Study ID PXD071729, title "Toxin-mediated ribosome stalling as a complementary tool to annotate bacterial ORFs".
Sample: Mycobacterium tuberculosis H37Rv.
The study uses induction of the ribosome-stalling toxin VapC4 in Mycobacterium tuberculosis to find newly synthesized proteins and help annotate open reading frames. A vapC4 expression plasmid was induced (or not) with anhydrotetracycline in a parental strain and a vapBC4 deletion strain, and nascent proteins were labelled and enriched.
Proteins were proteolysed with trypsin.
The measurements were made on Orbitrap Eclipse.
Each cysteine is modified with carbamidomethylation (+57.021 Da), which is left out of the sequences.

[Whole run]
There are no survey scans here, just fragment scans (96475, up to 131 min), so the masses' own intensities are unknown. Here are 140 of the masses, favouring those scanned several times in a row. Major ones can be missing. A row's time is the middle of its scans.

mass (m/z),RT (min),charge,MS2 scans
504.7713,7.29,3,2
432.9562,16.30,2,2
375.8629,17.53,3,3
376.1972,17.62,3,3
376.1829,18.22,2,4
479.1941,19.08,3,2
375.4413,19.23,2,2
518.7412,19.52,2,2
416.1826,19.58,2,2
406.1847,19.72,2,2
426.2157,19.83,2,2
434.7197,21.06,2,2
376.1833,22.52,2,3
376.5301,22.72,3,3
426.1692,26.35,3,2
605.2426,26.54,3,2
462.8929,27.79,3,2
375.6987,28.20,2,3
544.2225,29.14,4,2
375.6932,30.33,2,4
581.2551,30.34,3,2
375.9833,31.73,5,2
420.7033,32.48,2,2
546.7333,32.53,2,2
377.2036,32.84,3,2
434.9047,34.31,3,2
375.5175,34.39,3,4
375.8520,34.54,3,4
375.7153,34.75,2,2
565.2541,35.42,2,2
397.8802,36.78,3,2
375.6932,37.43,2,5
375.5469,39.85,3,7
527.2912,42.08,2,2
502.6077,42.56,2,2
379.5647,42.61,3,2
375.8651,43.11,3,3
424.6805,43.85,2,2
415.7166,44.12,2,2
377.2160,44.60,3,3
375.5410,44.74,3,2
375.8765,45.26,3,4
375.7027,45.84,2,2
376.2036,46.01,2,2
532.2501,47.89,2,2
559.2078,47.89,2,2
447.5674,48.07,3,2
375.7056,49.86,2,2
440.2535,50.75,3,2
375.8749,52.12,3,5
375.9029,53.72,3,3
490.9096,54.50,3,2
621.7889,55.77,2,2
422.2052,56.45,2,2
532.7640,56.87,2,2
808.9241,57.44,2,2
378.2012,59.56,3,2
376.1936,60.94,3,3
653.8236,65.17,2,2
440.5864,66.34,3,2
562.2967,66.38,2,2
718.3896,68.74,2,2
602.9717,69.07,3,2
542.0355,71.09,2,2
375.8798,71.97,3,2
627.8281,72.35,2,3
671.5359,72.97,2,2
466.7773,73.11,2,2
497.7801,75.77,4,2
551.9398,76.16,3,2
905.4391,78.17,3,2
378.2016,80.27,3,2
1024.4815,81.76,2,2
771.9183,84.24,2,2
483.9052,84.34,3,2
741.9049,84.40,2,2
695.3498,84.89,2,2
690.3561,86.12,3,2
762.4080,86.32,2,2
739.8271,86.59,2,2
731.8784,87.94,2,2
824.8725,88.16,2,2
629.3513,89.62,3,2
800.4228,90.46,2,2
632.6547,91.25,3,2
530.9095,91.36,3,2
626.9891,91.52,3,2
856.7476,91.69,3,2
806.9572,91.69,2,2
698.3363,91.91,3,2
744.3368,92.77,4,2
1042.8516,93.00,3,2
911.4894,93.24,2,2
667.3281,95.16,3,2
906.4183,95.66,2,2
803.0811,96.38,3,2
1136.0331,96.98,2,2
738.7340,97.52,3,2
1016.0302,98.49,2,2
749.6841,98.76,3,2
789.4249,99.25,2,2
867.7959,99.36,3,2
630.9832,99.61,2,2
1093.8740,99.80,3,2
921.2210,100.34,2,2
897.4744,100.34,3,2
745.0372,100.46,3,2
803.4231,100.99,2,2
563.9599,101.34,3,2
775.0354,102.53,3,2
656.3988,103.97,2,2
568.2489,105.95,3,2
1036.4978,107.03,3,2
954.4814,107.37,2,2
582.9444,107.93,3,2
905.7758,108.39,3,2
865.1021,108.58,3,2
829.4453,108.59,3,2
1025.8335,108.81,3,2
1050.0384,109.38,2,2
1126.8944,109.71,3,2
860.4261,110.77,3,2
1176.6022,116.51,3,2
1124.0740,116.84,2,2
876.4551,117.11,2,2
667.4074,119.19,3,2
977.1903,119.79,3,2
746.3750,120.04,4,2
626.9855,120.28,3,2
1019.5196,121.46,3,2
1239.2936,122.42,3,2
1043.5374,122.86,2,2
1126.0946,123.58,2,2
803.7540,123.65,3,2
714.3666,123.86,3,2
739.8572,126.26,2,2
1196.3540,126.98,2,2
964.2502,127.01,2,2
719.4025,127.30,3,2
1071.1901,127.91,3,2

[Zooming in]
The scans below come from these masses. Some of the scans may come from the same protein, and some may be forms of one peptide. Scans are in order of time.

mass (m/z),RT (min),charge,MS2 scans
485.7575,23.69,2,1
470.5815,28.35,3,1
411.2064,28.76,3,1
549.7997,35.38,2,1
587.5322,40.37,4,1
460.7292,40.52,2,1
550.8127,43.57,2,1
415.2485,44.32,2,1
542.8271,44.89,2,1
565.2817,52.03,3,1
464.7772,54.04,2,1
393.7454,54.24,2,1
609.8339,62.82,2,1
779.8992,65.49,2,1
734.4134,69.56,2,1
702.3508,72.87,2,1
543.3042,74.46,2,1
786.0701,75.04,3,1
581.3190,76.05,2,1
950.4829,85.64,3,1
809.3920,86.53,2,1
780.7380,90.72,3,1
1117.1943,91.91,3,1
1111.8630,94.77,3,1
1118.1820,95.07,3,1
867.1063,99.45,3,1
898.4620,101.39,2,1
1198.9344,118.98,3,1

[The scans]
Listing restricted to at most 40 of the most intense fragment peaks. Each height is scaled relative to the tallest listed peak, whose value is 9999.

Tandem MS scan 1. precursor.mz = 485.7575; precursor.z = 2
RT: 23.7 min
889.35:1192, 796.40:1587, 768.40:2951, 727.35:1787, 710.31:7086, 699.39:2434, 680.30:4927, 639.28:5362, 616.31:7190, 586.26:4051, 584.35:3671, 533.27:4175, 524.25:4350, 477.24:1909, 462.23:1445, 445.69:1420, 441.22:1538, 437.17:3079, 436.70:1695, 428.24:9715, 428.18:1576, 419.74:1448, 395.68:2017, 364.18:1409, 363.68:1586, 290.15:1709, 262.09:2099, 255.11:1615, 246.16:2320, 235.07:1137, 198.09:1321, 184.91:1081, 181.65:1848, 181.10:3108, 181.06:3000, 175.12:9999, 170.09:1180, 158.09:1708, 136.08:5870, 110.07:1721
ID: DRDGAAPIR [99%]
What each peak is: 158.09 is y1-NH3, 175.12 is y1, 255.11 is b2-NH3, 428.24 is y8++, 477.24 is parent-NH3++, 584.35 is y6, 586.26 is b6, 699.39 is y7, 768.40 is a8, 796.40 is b8

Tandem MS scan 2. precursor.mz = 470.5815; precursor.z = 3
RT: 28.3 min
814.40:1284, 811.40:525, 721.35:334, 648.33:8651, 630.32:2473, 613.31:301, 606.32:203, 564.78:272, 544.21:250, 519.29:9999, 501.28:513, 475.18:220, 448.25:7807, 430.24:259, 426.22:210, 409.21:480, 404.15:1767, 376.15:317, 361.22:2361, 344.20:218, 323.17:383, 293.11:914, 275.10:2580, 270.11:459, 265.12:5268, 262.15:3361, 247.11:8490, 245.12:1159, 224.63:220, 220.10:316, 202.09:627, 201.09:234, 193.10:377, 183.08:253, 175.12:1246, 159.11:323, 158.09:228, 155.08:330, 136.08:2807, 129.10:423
ID: LAPDAKPYQGGHR [90%]
What each peak is: 136.08 is Y immonium, 158.09 is y1-NH3, 175.12 is y1, 409.21 is y11+++, 426.22 is y4, 564.78 is y10++, 613.31 is y11++, 814.40 is y7
Looks chimeric with: EYEASVSR, charge 2, m/z 470.72; its peaks: 262.15 is y2, 293.11 is b2, 361.22 is y3, 448.25 is y4, 519.29 is y5, 648.33 is y6, 811.40 is y7

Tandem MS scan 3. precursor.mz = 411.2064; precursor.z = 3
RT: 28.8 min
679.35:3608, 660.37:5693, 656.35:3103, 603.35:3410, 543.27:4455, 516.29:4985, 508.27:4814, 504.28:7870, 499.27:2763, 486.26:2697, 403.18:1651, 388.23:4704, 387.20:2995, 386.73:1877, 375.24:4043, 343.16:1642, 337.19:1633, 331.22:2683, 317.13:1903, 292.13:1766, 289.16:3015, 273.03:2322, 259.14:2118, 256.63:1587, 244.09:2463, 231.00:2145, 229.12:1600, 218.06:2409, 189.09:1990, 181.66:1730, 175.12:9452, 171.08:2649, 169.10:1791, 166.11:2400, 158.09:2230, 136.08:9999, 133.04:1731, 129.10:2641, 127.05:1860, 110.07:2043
ID: TDGGEVIGGDRR [90%]
What each peak is: 158.09 is y1-NH3, 166.11 is y2++, 175.12 is y1, 189.09 is a2, 244.09 is int. GGE, 331.22 is y2, 337.19 is y6++, 343.16 is int. GGEV, 386.73 is y7++, 499.27 is y10-H2O++, 508.27 is y10++, 656.35 is y6-NH3
Looks chimeric with: CGVEVTR, charge 2, m/z 410.70; its peaks: 218.06 is b2, 317.13 is b3, 375.24 is y3, 504.28 is y4, 603.35 is y5, 660.37 is y6

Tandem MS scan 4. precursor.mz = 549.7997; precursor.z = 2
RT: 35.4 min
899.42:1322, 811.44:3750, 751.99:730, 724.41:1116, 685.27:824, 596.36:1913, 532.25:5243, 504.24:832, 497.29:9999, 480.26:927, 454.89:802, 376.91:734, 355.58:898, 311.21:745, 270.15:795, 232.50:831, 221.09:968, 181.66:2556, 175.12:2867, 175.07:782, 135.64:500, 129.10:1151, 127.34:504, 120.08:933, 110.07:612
ID: SSISQVPPQR [99%]
What each peak is: 175.07 is b2, 175.12 is y1, 270.15 is b3-H2O, 480.26 is y4-NH3, 497.29 is y4, 596.36 is y5, 724.41 is y6, 811.44 is y7

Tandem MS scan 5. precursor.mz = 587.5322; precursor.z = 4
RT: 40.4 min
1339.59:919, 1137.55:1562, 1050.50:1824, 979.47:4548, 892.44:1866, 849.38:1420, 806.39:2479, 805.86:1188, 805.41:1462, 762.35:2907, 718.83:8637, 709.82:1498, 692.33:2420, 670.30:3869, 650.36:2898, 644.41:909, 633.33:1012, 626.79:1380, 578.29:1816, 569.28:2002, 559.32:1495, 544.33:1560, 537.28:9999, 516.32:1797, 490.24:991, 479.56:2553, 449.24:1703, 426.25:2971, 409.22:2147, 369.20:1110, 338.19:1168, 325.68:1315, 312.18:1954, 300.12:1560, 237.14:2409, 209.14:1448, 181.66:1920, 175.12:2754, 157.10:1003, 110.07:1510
ID: HVTAQLSSSPSDSASSLNEHHR [99%]
What each peak is: 110.07 is H immonium, 175.12 is y1, 209.14 is a2, 237.14 is b2, 300.12 is int. PSD, 312.18 is y2, 325.68 is b6++, 338.19 is b3, 369.20 is b7++, 409.22 is b4, 449.24 is y3, 479.56 is y13+++, 490.24 is y8++, 537.28 is b5, 569.28 is y10++, 578.29 is y4, 626.79 is y11++, 633.33 is b6-NH3, 650.36 is b6, 670.30 is y12++, 692.33 is y5, 709.82 is y13-H2O++, 718.83 is y13++, 762.35 is y14++, 805.41 is y6, 805.86 is y15++, 849.38 is y16++, 892.44 is y7, 979.47 is y8, 1050.50 is y9, 1137.55 is y10, 1339.59 is y12

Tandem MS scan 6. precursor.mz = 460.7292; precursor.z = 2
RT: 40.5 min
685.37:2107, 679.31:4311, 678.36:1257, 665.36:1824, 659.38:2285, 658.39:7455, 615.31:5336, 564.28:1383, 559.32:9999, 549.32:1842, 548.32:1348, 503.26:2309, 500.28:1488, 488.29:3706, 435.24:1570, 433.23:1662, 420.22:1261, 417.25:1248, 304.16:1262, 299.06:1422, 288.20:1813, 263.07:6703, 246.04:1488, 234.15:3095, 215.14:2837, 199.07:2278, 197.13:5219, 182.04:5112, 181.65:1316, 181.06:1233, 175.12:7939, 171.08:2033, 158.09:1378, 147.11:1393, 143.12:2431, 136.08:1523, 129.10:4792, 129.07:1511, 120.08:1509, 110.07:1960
ID: DM[Oxidation]VAALER [99%]
What each peak is: 158.09 is y1-NH3, 175.12 is y1, 199.07 is b2-CH4SO, 263.07 is b2, 304.16 is y2, 417.25 is y3, 488.29 is y4, 559.32 is y5, 658.39 is y6

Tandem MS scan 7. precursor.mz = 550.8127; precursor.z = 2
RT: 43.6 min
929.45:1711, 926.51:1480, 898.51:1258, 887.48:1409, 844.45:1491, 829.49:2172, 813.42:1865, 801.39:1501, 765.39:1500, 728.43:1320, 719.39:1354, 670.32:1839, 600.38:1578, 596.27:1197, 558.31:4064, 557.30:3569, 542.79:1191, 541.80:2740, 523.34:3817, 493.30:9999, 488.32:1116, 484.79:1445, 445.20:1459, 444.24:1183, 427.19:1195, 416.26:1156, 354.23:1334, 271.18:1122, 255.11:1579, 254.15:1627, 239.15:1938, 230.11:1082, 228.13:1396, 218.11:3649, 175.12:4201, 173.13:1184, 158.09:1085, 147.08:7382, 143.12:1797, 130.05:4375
ID: DRTQAIAGLR [99%]
What each peak is: 158.09 is y1-NH3, 175.12 is y1, 255.11 is b2-NH3, 271.18 is y2-NH3, 416.26 is y4, 484.79 is y9-NH3++, 493.30 is y9++, 541.80 is parent-H2O++, 600.38 is y6, 728.43 is y7, 813.42 is b8, 829.49 is y8, 898.51 is a9, 926.51 is b9

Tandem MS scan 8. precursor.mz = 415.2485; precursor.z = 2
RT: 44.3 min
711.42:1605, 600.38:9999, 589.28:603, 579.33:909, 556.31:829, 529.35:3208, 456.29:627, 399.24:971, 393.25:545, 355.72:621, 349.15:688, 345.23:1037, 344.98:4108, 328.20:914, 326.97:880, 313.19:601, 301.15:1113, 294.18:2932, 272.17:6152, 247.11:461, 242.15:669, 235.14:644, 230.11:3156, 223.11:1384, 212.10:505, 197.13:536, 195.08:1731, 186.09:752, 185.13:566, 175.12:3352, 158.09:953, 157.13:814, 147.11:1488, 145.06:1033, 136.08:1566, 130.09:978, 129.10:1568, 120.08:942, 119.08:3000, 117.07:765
ID: TQAIAGLR [95%]
What each peak is: 157.13 is int. AI-CO, 158.09 is y1-NH3, 175.12 is y1, 185.13 is int. AI, 212.10 is b2-H2O, 230.11 is b2, 242.15 is int. IAG, 301.15 is b3, 313.19 is int. QAI, 328.20 is y3-NH3, 345.23 is y3, 399.24 is y4-NH3, 529.35 is y5, 600.38 is y6, 711.42 is y7-NH3

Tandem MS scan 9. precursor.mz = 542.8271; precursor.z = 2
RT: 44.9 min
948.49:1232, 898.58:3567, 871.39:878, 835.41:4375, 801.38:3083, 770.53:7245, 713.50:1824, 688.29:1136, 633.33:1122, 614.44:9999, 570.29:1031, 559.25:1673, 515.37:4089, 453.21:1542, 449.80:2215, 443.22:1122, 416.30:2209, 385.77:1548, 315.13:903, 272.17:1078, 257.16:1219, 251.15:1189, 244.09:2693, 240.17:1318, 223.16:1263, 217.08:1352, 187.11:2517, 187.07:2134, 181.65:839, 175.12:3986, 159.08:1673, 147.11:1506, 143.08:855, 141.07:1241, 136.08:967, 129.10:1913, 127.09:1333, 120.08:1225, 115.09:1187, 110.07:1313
ID: GEGAGVVVLKR [99%]
What each peak is: 159.08 is a2, 175.12 is y1, 187.07 is b2, 244.09 is b3, 315.13 is b4, 385.77 is y7++, 416.30 is y3, 449.80 is y9++, 453.21 is b6-H2O, 515.37 is y4, 570.29 is b7, 614.44 is y5, 713.50 is y6, 770.53 is y7, 898.58 is y9

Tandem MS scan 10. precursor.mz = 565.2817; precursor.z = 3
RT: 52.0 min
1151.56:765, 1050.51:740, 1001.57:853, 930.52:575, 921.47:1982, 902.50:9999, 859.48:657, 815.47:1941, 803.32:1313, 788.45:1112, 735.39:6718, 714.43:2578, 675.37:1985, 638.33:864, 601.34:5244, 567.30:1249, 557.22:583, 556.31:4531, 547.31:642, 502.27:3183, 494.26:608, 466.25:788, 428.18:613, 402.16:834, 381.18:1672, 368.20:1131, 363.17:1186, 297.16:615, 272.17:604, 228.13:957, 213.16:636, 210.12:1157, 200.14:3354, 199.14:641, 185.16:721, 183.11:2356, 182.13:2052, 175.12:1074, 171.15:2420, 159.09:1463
ID: VVDTQTEWPATGHPR [99%]
What each peak is: 159.09 is W immonium, 171.15 is a2, 175.12 is y1, 199.14 is b2, 272.17 is y2, 368.20 is y7++, 466.25 is y4, 567.30 is y5, 638.33 is y6, 735.39 is y7, 921.47 is y8, 1050.51 is y9, 1151.56 is y10
Looks chimeric with: QVSTLVNNVR, charge 2, m/z 565.32; its peaks: 228.13 is b2, 502.27 is y4, 601.34 is y5, 714.43 is y6, 815.47 is y7, 902.50 is y8, 1001.57 is y9

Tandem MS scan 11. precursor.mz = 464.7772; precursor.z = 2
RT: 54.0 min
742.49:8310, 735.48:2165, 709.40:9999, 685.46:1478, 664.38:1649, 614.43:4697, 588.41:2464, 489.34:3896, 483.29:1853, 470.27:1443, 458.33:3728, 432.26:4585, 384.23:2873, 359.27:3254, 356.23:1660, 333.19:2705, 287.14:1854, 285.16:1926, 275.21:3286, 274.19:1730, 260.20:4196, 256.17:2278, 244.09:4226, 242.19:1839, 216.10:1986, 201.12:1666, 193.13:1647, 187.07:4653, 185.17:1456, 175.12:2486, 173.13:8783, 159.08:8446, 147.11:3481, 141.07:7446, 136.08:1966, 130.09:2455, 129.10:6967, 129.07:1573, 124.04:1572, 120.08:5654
Against scan 9, this peptide measures about 156.10 Da lighter. The peaks in common include scan 9's b2 and b3. Shifted by that mass: scan 9's y3 to 260.20 (y2 here), y4 to 359.27 (y3 here), y5 to 458.33 (y4 here), y7 to 614.43 (y6 here), y9 to 742.49 (y8 here).
ID: GEGAGVVVLK [99%]
What each peak is: 129.10 is y1-H2O, 130.09 is y1-NH3, 147.11 is y1, 159.08 is a2, 187.07 is b2, 216.10 is a3, 242.19 is y2-H2O, 244.09 is b3, 256.17 is int. GVV, 260.20 is y2, 285.16 is int. GAGV, 359.27 is y3, 458.33 is y4, 614.43 is y6, 685.46 is y7, 742.49 is y8
Looks chimeric with: TNAENEFVTIKK, charge 3, m/z 465.25; its peaks: 275.21 is y2, 287.14 is b3, 489.34 is y4, 588.41 is y5, 735.48 is y6

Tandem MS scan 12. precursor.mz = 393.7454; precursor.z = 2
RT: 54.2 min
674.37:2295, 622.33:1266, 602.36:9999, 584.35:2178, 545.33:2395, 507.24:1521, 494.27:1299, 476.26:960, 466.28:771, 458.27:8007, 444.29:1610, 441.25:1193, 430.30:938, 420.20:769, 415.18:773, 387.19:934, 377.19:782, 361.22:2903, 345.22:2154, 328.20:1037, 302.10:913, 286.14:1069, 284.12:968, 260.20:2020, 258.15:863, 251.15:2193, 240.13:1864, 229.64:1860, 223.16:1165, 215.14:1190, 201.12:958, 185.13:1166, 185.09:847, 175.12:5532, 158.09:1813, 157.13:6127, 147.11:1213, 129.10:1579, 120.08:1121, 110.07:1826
ID: ALGTVLGR [99%]
What each peak is: 157.13 is a2, 158.09 is y1-NH3, 175.12 is y1, 185.13 is b2, 201.12 is int. TV, 240.13 is int. GTV-H2O, 258.15 is int. GTV, 328.20 is y3-NH3, 345.22 is y3, 444.29 is y4, 584.35 is y6-H2O, 602.36 is y6
Looks chimeric with: HLGSVAGVPSVR, charge 3, m/z 393.56; its peaks: 251.15 is b2, 361.22 is y3, 458.27 is y4, 494.27 is b5, 622.33 is b7

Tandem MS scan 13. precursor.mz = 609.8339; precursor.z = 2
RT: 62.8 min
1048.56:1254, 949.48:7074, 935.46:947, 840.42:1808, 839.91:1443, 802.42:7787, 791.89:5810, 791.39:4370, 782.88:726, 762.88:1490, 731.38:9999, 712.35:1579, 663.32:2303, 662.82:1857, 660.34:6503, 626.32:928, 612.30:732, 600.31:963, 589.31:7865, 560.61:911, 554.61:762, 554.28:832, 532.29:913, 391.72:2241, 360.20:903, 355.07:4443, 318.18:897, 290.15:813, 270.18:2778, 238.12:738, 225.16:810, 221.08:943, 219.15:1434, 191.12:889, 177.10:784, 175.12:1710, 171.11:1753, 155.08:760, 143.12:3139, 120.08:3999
ID: GIVFAAAGTAGQR [99%]
What each peak is: 120.08 is F immonium, 143.12 is a2, 171.11 is b2, 175.12 is y1, 270.18 is b3, 290.15 is int. FAA, 318.18 is int. VFA, 360.20 is y3, 532.29 is y5, 589.31 is y6, 660.34 is y7, 731.38 is y8, 802.42 is y9, 949.48 is y10, 1048.56 is y11

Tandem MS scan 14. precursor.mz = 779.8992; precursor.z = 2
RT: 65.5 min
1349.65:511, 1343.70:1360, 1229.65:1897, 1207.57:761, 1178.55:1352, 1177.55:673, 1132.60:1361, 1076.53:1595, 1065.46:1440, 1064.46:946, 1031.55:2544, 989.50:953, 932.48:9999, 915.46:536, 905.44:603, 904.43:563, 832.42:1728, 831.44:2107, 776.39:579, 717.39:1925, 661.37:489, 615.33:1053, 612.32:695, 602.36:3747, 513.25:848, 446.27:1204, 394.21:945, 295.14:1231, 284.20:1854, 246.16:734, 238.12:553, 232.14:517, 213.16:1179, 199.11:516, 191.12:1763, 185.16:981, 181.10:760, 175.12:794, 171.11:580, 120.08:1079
ID: no confident match

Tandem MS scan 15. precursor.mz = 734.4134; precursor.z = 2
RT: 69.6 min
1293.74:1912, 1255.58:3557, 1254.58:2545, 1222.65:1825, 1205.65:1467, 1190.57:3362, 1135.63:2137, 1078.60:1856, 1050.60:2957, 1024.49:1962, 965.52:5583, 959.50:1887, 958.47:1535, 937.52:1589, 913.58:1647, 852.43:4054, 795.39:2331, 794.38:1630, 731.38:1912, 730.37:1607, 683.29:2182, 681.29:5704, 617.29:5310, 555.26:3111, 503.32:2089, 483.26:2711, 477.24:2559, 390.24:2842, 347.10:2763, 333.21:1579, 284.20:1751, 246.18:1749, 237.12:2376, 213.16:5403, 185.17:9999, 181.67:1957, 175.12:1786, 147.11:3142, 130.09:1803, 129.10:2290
ID: GRPEDSPLLIGSVK [99%]
What each peak is: 129.10 is y1-H2O, 130.09 is y1-NH3, 147.11 is y1, 246.18 is y2, 284.20 is int. LIG, 333.21 is y3, 390.24 is y4, 483.26 is b9++, 503.32 is y5, 555.26 is b5, 852.43 is b8, 913.58 is y9, 937.52 is a9, 965.52 is b9, 1050.60 is a10, 1078.60 is b10, 1135.63 is b11, 1205.65 is b12-NH3, 1222.65 is b12

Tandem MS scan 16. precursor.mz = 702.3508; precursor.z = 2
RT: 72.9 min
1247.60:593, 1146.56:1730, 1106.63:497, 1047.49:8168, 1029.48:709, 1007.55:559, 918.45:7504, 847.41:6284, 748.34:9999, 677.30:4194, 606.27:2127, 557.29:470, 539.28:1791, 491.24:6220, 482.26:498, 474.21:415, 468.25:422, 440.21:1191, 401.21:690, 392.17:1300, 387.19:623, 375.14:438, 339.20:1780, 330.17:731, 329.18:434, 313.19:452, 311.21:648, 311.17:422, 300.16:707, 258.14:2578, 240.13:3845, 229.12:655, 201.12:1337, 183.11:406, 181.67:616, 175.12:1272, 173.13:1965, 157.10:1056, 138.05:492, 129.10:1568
ID: GVTVEAVAADVGCR [99%]
What each peak is: 129.10 is a2, 157.10 is b2, 173.13 is int. VT-CO, 175.12 is y1, 183.11 is int. VT-H2O, 201.12 is int. VT, 229.12 is int. VE, 240.13 is b3-H2O, 258.14 is b3, 300.16 is int. VEA, 313.19 is int. AVAA, 330.17 is int. TVE, 339.20 is b4-H2O, 375.14 is y3-NH3, 392.17 is y3, 401.21 is int. TVEA, 468.25 is b5-H2O, 474.21 is y4-NH3, 491.24 is y4, 539.28 is b6-H2O, 557.29 is b6, 606.27 is y5, 677.30 is y6, 748.34 is y7, 847.41 is y8, 918.45 is y9, 1029.48 is y10-H2O, 1047.49 is y10, 1146.56 is y11, 1247.60 is y12

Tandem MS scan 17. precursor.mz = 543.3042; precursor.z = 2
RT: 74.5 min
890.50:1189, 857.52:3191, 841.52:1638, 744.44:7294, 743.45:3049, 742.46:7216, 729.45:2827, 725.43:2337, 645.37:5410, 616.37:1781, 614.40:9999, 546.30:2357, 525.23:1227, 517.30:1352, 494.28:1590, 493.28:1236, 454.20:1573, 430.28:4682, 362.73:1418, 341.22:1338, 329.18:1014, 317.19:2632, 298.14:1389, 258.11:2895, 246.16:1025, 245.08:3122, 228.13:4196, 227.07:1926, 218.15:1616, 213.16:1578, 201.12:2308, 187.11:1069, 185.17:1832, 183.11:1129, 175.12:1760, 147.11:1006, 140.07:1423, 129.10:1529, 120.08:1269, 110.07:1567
ID: EDVQALLAAR [99%]
What each peak is: 175.12 is y1, 227.07 is b2-H2O, 245.08 is b2, 246.16 is y2, 317.19 is y3, 430.28 is y4, 454.20 is b4-H2O, 525.23 is b5-H2O, 614.40 is y6, 725.43 is y7-NH3, 742.46 is y7, 841.52 is y8
Looks chimeric with: GAVIVVNLSGR, charge 2, m/z 542.83; its peaks: 228.13 is b3, 341.22 is b4, 546.30 is y5, 645.37 is y6, 744.44 is y7, 857.52 is y8

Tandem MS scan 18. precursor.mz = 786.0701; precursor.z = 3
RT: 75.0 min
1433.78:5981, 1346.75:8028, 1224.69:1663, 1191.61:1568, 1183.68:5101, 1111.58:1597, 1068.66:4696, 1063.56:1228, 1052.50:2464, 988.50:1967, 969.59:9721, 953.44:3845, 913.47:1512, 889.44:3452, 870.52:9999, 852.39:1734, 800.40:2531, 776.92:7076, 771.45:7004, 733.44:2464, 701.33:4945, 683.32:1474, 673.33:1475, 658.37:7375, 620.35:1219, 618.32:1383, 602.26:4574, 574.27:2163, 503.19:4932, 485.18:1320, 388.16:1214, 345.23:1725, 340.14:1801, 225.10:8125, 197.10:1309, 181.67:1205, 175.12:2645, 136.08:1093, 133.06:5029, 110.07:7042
ID: GIIHAAGITNDQLVTSM[Oxidation]TGDAVR [90%]
What each peak is: 110.07 is H immonium, 175.12 is y1, 345.23 is y3, 618.32 is y6, 620.35 is b7, 733.44 is b8, 852.39 is y8, 889.44 is y9-CH4SO, 953.44 is y9, 988.50 is y10-CH4SO, 1052.50 is y10, 1063.56 is b11, 1191.61 is b12
Looks chimeric with: HSYDVVVIGAGGAGLR, charge 2, m/z 785.92; its peaks: 225.10 is b2, 388.16 is b3, 503.19 is b4, 602.26 is b5, 658.37 is y8, 701.33 is b6, 771.45 is y9, 800.40 is b7, 870.52 is y10, 969.59 is y11, 1068.66 is y12, 1183.68 is y13, 1346.75 is y14, 1433.78 is y15

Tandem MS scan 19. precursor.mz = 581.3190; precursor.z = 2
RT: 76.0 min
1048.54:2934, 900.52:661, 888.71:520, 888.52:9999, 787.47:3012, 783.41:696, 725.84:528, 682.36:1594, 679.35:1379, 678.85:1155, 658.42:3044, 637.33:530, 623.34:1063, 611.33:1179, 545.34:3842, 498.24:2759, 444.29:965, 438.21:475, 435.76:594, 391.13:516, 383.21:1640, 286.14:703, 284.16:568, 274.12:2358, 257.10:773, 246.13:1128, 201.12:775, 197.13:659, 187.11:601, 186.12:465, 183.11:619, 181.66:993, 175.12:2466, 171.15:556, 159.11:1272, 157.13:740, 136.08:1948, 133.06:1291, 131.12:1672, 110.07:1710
ID: ICTEITGLVR [99%]
What each peak is: 175.12 is y1, 246.13 is a2, 274.12 is b2, 391.13 is int. CTE, 435.76 is y8-H2O++, 444.29 is y4, 545.34 is y5, 658.42 is y6, 787.47 is y7, 888.52 is y8, 1048.54 is y9
Looks chimeric with: SVVHSLIDHDGITYTAIDAHR, charge 4, m/z 580.80; its peaks: 187.11 is b2, 383.21 is y3, 498.24 is y4, 611.33 is y5, 682.36 is y6, 783.41 is y7

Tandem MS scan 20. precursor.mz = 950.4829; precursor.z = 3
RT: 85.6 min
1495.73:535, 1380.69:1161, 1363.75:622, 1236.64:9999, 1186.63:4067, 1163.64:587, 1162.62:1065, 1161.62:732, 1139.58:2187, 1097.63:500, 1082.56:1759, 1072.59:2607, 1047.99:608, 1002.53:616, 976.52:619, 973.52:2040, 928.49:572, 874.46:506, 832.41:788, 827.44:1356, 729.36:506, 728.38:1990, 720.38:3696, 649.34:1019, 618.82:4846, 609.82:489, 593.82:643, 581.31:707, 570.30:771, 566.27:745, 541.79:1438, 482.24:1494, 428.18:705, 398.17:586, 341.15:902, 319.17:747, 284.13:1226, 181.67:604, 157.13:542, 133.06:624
ID: ALAAGQHAPGVVNPADGSPGPGTVFVYSGR [99%]
What each peak is: 157.13 is a2, 284.13 is int. PAD, 319.17 is y3, 341.15 is int. PADG, 398.17 is int. NPAD, 428.18 is int. PADGS, 482.24 is y4, 541.79 is y10++, 570.30 is y11++, 581.31 is y5, 593.82 is b13++, 609.82 is y12-H2O++, 618.82 is y12++, 649.34 is b7, 720.38 is b8, 728.38 is y6, 827.44 is y7, 832.41 is y17++, 874.46 is b10, 928.49 is y8, 973.52 is b11, 1072.59 is b12, 1082.56 is y10, 1139.58 is y11, 1186.63 is b13, 1236.64 is y12, 1380.69 is y14, 1495.73 is y15

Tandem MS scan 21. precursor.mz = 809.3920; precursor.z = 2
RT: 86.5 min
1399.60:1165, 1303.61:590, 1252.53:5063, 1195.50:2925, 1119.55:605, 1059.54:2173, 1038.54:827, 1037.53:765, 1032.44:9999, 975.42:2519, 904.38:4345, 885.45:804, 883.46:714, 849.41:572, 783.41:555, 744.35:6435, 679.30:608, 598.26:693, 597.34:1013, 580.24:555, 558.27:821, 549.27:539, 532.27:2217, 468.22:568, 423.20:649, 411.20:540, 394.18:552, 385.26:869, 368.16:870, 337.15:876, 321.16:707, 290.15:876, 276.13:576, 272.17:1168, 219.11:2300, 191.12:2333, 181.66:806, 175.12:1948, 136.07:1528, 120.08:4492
ID: NSLDEPIAVVGMGCR [90%]
What each peak is: 175.12 is y1, 580.24 is y5, 679.30 is y6, 849.41 is y8, 1038.54 is b10, 1059.54 is y10, 1303.61 is y12
Looks chimeric with: FAFGYGACPDLEDR, charge 2, m/z 809.35; its peaks: 219.11 is b2, 290.15 is y2, 423.20 is b4, 532.27 is y4, 744.35 is y6, 904.38 is y7, 975.42 is y8, 1032.44 is y9, 1195.50 is y10, 1252.53 is y11, 1399.60 is y12

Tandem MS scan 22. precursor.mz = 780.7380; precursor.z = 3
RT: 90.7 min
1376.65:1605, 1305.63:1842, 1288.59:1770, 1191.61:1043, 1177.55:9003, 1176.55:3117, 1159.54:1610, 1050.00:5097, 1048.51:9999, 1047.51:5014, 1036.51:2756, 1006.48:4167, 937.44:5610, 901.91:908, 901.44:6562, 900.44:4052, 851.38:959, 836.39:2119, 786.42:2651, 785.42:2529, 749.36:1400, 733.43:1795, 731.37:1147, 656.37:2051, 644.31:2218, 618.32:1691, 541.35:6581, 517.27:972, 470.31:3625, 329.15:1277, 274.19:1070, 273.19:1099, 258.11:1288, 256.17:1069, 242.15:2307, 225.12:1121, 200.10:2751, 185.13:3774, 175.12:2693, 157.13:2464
Against scan 18, the neutral mass is about 16.00 Da lighter. The peaks in common include that scan's b8, b12, y1 and y6. Moved by the same mass: scan 18's y8 to 836.39, y9 to 937.44, y10 to 1036.51.
ID: GIIHAAGITNDQLVTSMTGDAVR [90%]
What each peak is: 175.12 is y1, 274.19 is y2, 517.27 is y5, 618.32 is y6, 733.43 is b8, 749.36 is y7, 836.39 is y8, 937.44 is y9, 1036.51 is y10, 1191.61 is b12

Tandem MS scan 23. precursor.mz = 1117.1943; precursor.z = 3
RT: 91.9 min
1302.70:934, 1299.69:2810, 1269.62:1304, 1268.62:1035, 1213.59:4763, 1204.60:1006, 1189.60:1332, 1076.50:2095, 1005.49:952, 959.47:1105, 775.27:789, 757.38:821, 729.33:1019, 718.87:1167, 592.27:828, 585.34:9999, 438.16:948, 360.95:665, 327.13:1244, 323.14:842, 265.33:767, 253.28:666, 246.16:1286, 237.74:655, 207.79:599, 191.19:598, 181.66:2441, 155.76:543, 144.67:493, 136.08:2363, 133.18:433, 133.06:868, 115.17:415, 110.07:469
ID: AAYTNAGM[Oxidation]QPSEVDYVEAHGTGTLLGDPIEAR [60%]
What each peak is: 110.07 is H immonium, 136.08 is Y immonium, 246.16 is y2, 585.34 is y5, 592.27 is b6, 718.87 is y14++, 757.38 is y7, 1204.60 is y23-H2O++, 1213.59 is y23++, 1268.62 is y24-H2O++, 1299.69 is y13

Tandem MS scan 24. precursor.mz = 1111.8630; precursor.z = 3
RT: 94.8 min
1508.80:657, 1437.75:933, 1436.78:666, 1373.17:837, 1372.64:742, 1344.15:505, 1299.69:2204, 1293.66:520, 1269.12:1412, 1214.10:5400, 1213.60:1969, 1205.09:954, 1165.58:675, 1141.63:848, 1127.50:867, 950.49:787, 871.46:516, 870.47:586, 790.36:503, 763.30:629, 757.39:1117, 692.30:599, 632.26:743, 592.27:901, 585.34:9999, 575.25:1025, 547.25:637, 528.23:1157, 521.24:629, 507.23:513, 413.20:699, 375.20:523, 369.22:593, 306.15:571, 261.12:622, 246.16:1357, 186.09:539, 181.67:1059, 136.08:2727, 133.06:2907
ID: AAYTNAGMQPSEVDYVEAHGTGTLLGDPIEAR [90%]
What each peak is: 136.08 is Y immonium, 186.09 is int. NA, 246.16 is y2, 306.15 is b3, 375.20 is y3, 521.24 is b5, 528.23 is int. PSEVD, 575.25 is b6-NH3, 585.34 is y5, 592.27 is b6, 757.39 is y7, 763.30 is b8-NH3, 870.47 is y8, 1141.63 is y11, 1205.09 is y23-NH3++, 1213.60 is y23++, 1214.10 is y23++ 13C, 1269.12 is y24-NH3++, 1299.69 is y13

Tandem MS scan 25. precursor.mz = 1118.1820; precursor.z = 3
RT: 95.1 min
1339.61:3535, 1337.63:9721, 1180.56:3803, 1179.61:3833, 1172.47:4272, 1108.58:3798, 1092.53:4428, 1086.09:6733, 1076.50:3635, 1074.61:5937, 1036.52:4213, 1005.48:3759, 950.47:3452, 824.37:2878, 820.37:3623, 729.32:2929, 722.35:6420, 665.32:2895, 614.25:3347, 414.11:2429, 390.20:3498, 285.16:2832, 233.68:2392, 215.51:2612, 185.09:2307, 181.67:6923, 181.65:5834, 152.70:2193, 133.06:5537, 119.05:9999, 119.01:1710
ID: EAEHFLDQSDCGIANVNIGTSGAEIGGAFGGEK as its M+2 isotope [60%]
What each peak is: 390.20 is y4, 614.25 is b5, 665.32 is y7, 722.35 is y8, 824.37 is b7-H2O, 1092.53 is y12, 1172.47 is b10, 1337.63 is y15

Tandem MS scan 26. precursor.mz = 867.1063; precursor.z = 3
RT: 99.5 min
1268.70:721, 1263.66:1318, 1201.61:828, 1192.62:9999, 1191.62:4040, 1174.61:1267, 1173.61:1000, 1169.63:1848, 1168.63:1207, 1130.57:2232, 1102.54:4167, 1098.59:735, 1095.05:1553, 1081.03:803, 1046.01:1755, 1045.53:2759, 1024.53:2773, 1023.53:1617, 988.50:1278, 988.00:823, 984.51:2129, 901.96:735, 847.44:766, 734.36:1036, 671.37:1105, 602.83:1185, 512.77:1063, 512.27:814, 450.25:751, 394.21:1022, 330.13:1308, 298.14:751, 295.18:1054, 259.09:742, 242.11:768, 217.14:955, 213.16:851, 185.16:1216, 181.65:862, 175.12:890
ID: GPSVAVDTACSSSLVAIHLACQSLR [90%]
What each peak is: 175.12 is y1, 242.11 is b3, 394.21 is b5-H2O, 734.36 is y6, 847.44 is y7, 984.51 is y8, 1168.63 is y10

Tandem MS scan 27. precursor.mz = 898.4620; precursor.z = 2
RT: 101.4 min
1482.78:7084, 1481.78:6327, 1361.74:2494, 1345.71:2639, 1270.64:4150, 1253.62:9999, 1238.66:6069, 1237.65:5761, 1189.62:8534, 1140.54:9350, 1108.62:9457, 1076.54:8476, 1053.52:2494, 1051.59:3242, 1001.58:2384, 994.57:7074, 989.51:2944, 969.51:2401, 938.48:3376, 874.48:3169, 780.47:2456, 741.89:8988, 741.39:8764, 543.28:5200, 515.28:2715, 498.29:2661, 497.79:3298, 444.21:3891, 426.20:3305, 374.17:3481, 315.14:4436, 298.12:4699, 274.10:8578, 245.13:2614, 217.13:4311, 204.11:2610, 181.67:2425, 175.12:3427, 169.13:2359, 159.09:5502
ID: WQPFEGGPPEVAAALAR [90%]
What each peak is: 159.09 is W immonium, 175.12 is y1, 298.12 is b2-NH3, 315.14 is b2, 374.17 is int. PFE, 497.79 is y10++, 741.39 is y15++, 741.89 is y15++ 13C, 994.57 is y10, 1051.59 is y11, 1108.62 is y12, 1237.65 is y13, 1238.66 is y13 13C, 1481.78 is y15, 1482.78 is y15 13C

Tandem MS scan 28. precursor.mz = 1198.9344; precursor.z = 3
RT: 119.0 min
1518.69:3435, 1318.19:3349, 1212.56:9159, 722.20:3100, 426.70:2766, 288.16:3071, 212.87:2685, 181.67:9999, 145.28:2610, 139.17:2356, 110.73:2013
ID: TVSPIDFWEHPTINALAAYLAAPEPSPDSDAAVK as its M+1 isotope [60%]
What each peak is: 288.16 is b3, 1212.56 is b10

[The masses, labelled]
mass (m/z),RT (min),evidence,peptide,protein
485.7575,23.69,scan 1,DRDGAAPIR,ppsA
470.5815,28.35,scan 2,LAPDAKPYQGGHR,ppsA
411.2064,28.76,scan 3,TDGGEVIGGDRR,pcd
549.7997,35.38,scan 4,SSISQVPPQR,ppsA
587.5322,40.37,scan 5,HVTAQLSSSPSDSASSLNEHHR,ppsA
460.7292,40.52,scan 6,DM[Oxidation]VAALER,pcd
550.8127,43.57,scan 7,DRTQAIAGLR,ppsA
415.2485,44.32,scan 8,TQAIAGLR,ppsA
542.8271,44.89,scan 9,GEGAGVVVLKR,ppsA (or a close relative)
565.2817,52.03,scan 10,VVDTQTEWPATGHPR,ppsA
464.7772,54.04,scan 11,GEGAGVVVLK,ppsA (or a close relative)
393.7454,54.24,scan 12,ALGTVLGR,ppsA
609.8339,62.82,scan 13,GIVFAAAGTAGQR,pcd
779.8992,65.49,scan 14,unassigned,-
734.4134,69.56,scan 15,GRPEDSPLLIGSVK,ppsA
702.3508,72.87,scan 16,GVTVEAVAADVGCR,ppsA
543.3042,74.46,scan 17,EDVQALLAAR,ppsA
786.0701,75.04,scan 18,GIIHAAGITNDQLVTSM[Oxidation]TGDAVR,ppsA
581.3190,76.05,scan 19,ICTEITGLVR,ppsA
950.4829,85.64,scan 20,ALAAGQHAPGVVNPADGSPGPGTVFVYSGR,ppsA
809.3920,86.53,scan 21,NSLDEPIAVVGMGCR,ppsA
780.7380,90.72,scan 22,GIIHAAGITNDQLVTSMTGDAVR,ppsA
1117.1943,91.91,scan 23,AAYTNAGM[Oxidation]QPSEVDYVEAHGTGTLLGDPIEAR (uncertain),"ppsA, if the peptide is right"
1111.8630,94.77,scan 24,AAYTNAGMQPSEVDYVEAHGTGTLLGDPIEAR,ppsA
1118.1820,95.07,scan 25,EAEHFLDQSDCGIANVNIGTSGAEIGGAFGGEK as its M+2 isotope (uncertain),"pcd, if the peptide is right"
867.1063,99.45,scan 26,GPSVAVDTACSSSLVAIHLACQSLR,ppsA
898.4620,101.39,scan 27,WQPFEGGPPEVAAALAR,ppsA
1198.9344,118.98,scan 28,TVSPIDFWEHPTINALAAYLAAPEPSPDSDAAVK as its M+1 isotope (uncertain),"ppsA, if the peptide is right"

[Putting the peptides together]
- Scans 1, 2, 4, 5, 7, 8, 9, 10, 11, 12, 15, 16, 17, 18, 19, 20, 21, 22, 24, 26 and 27: 20 peptides of Phenolphthiocerol/phthiocerol polyketide synthase subunit A (ppsA, P9WQE7). These scans cover residues 98-112, 132-158, 264-288, 337-347, 390-443, 492-506, 599-638, 1016-1028, 1100-1121, 1372-1381 and 1555-1610 of its 1876 residues. 2 of the peptides could also come from a close relative. Scans 23 and 28 may belong here too.
- Scans 3, 6 and 13: 3 peptides of aldehyde dehydrogenase (NAD(+)) (pcd, L7N650). These scans cover residues 273-285, 336-343 and 346-357 of its 494 residues. Scan 25 may belong here too.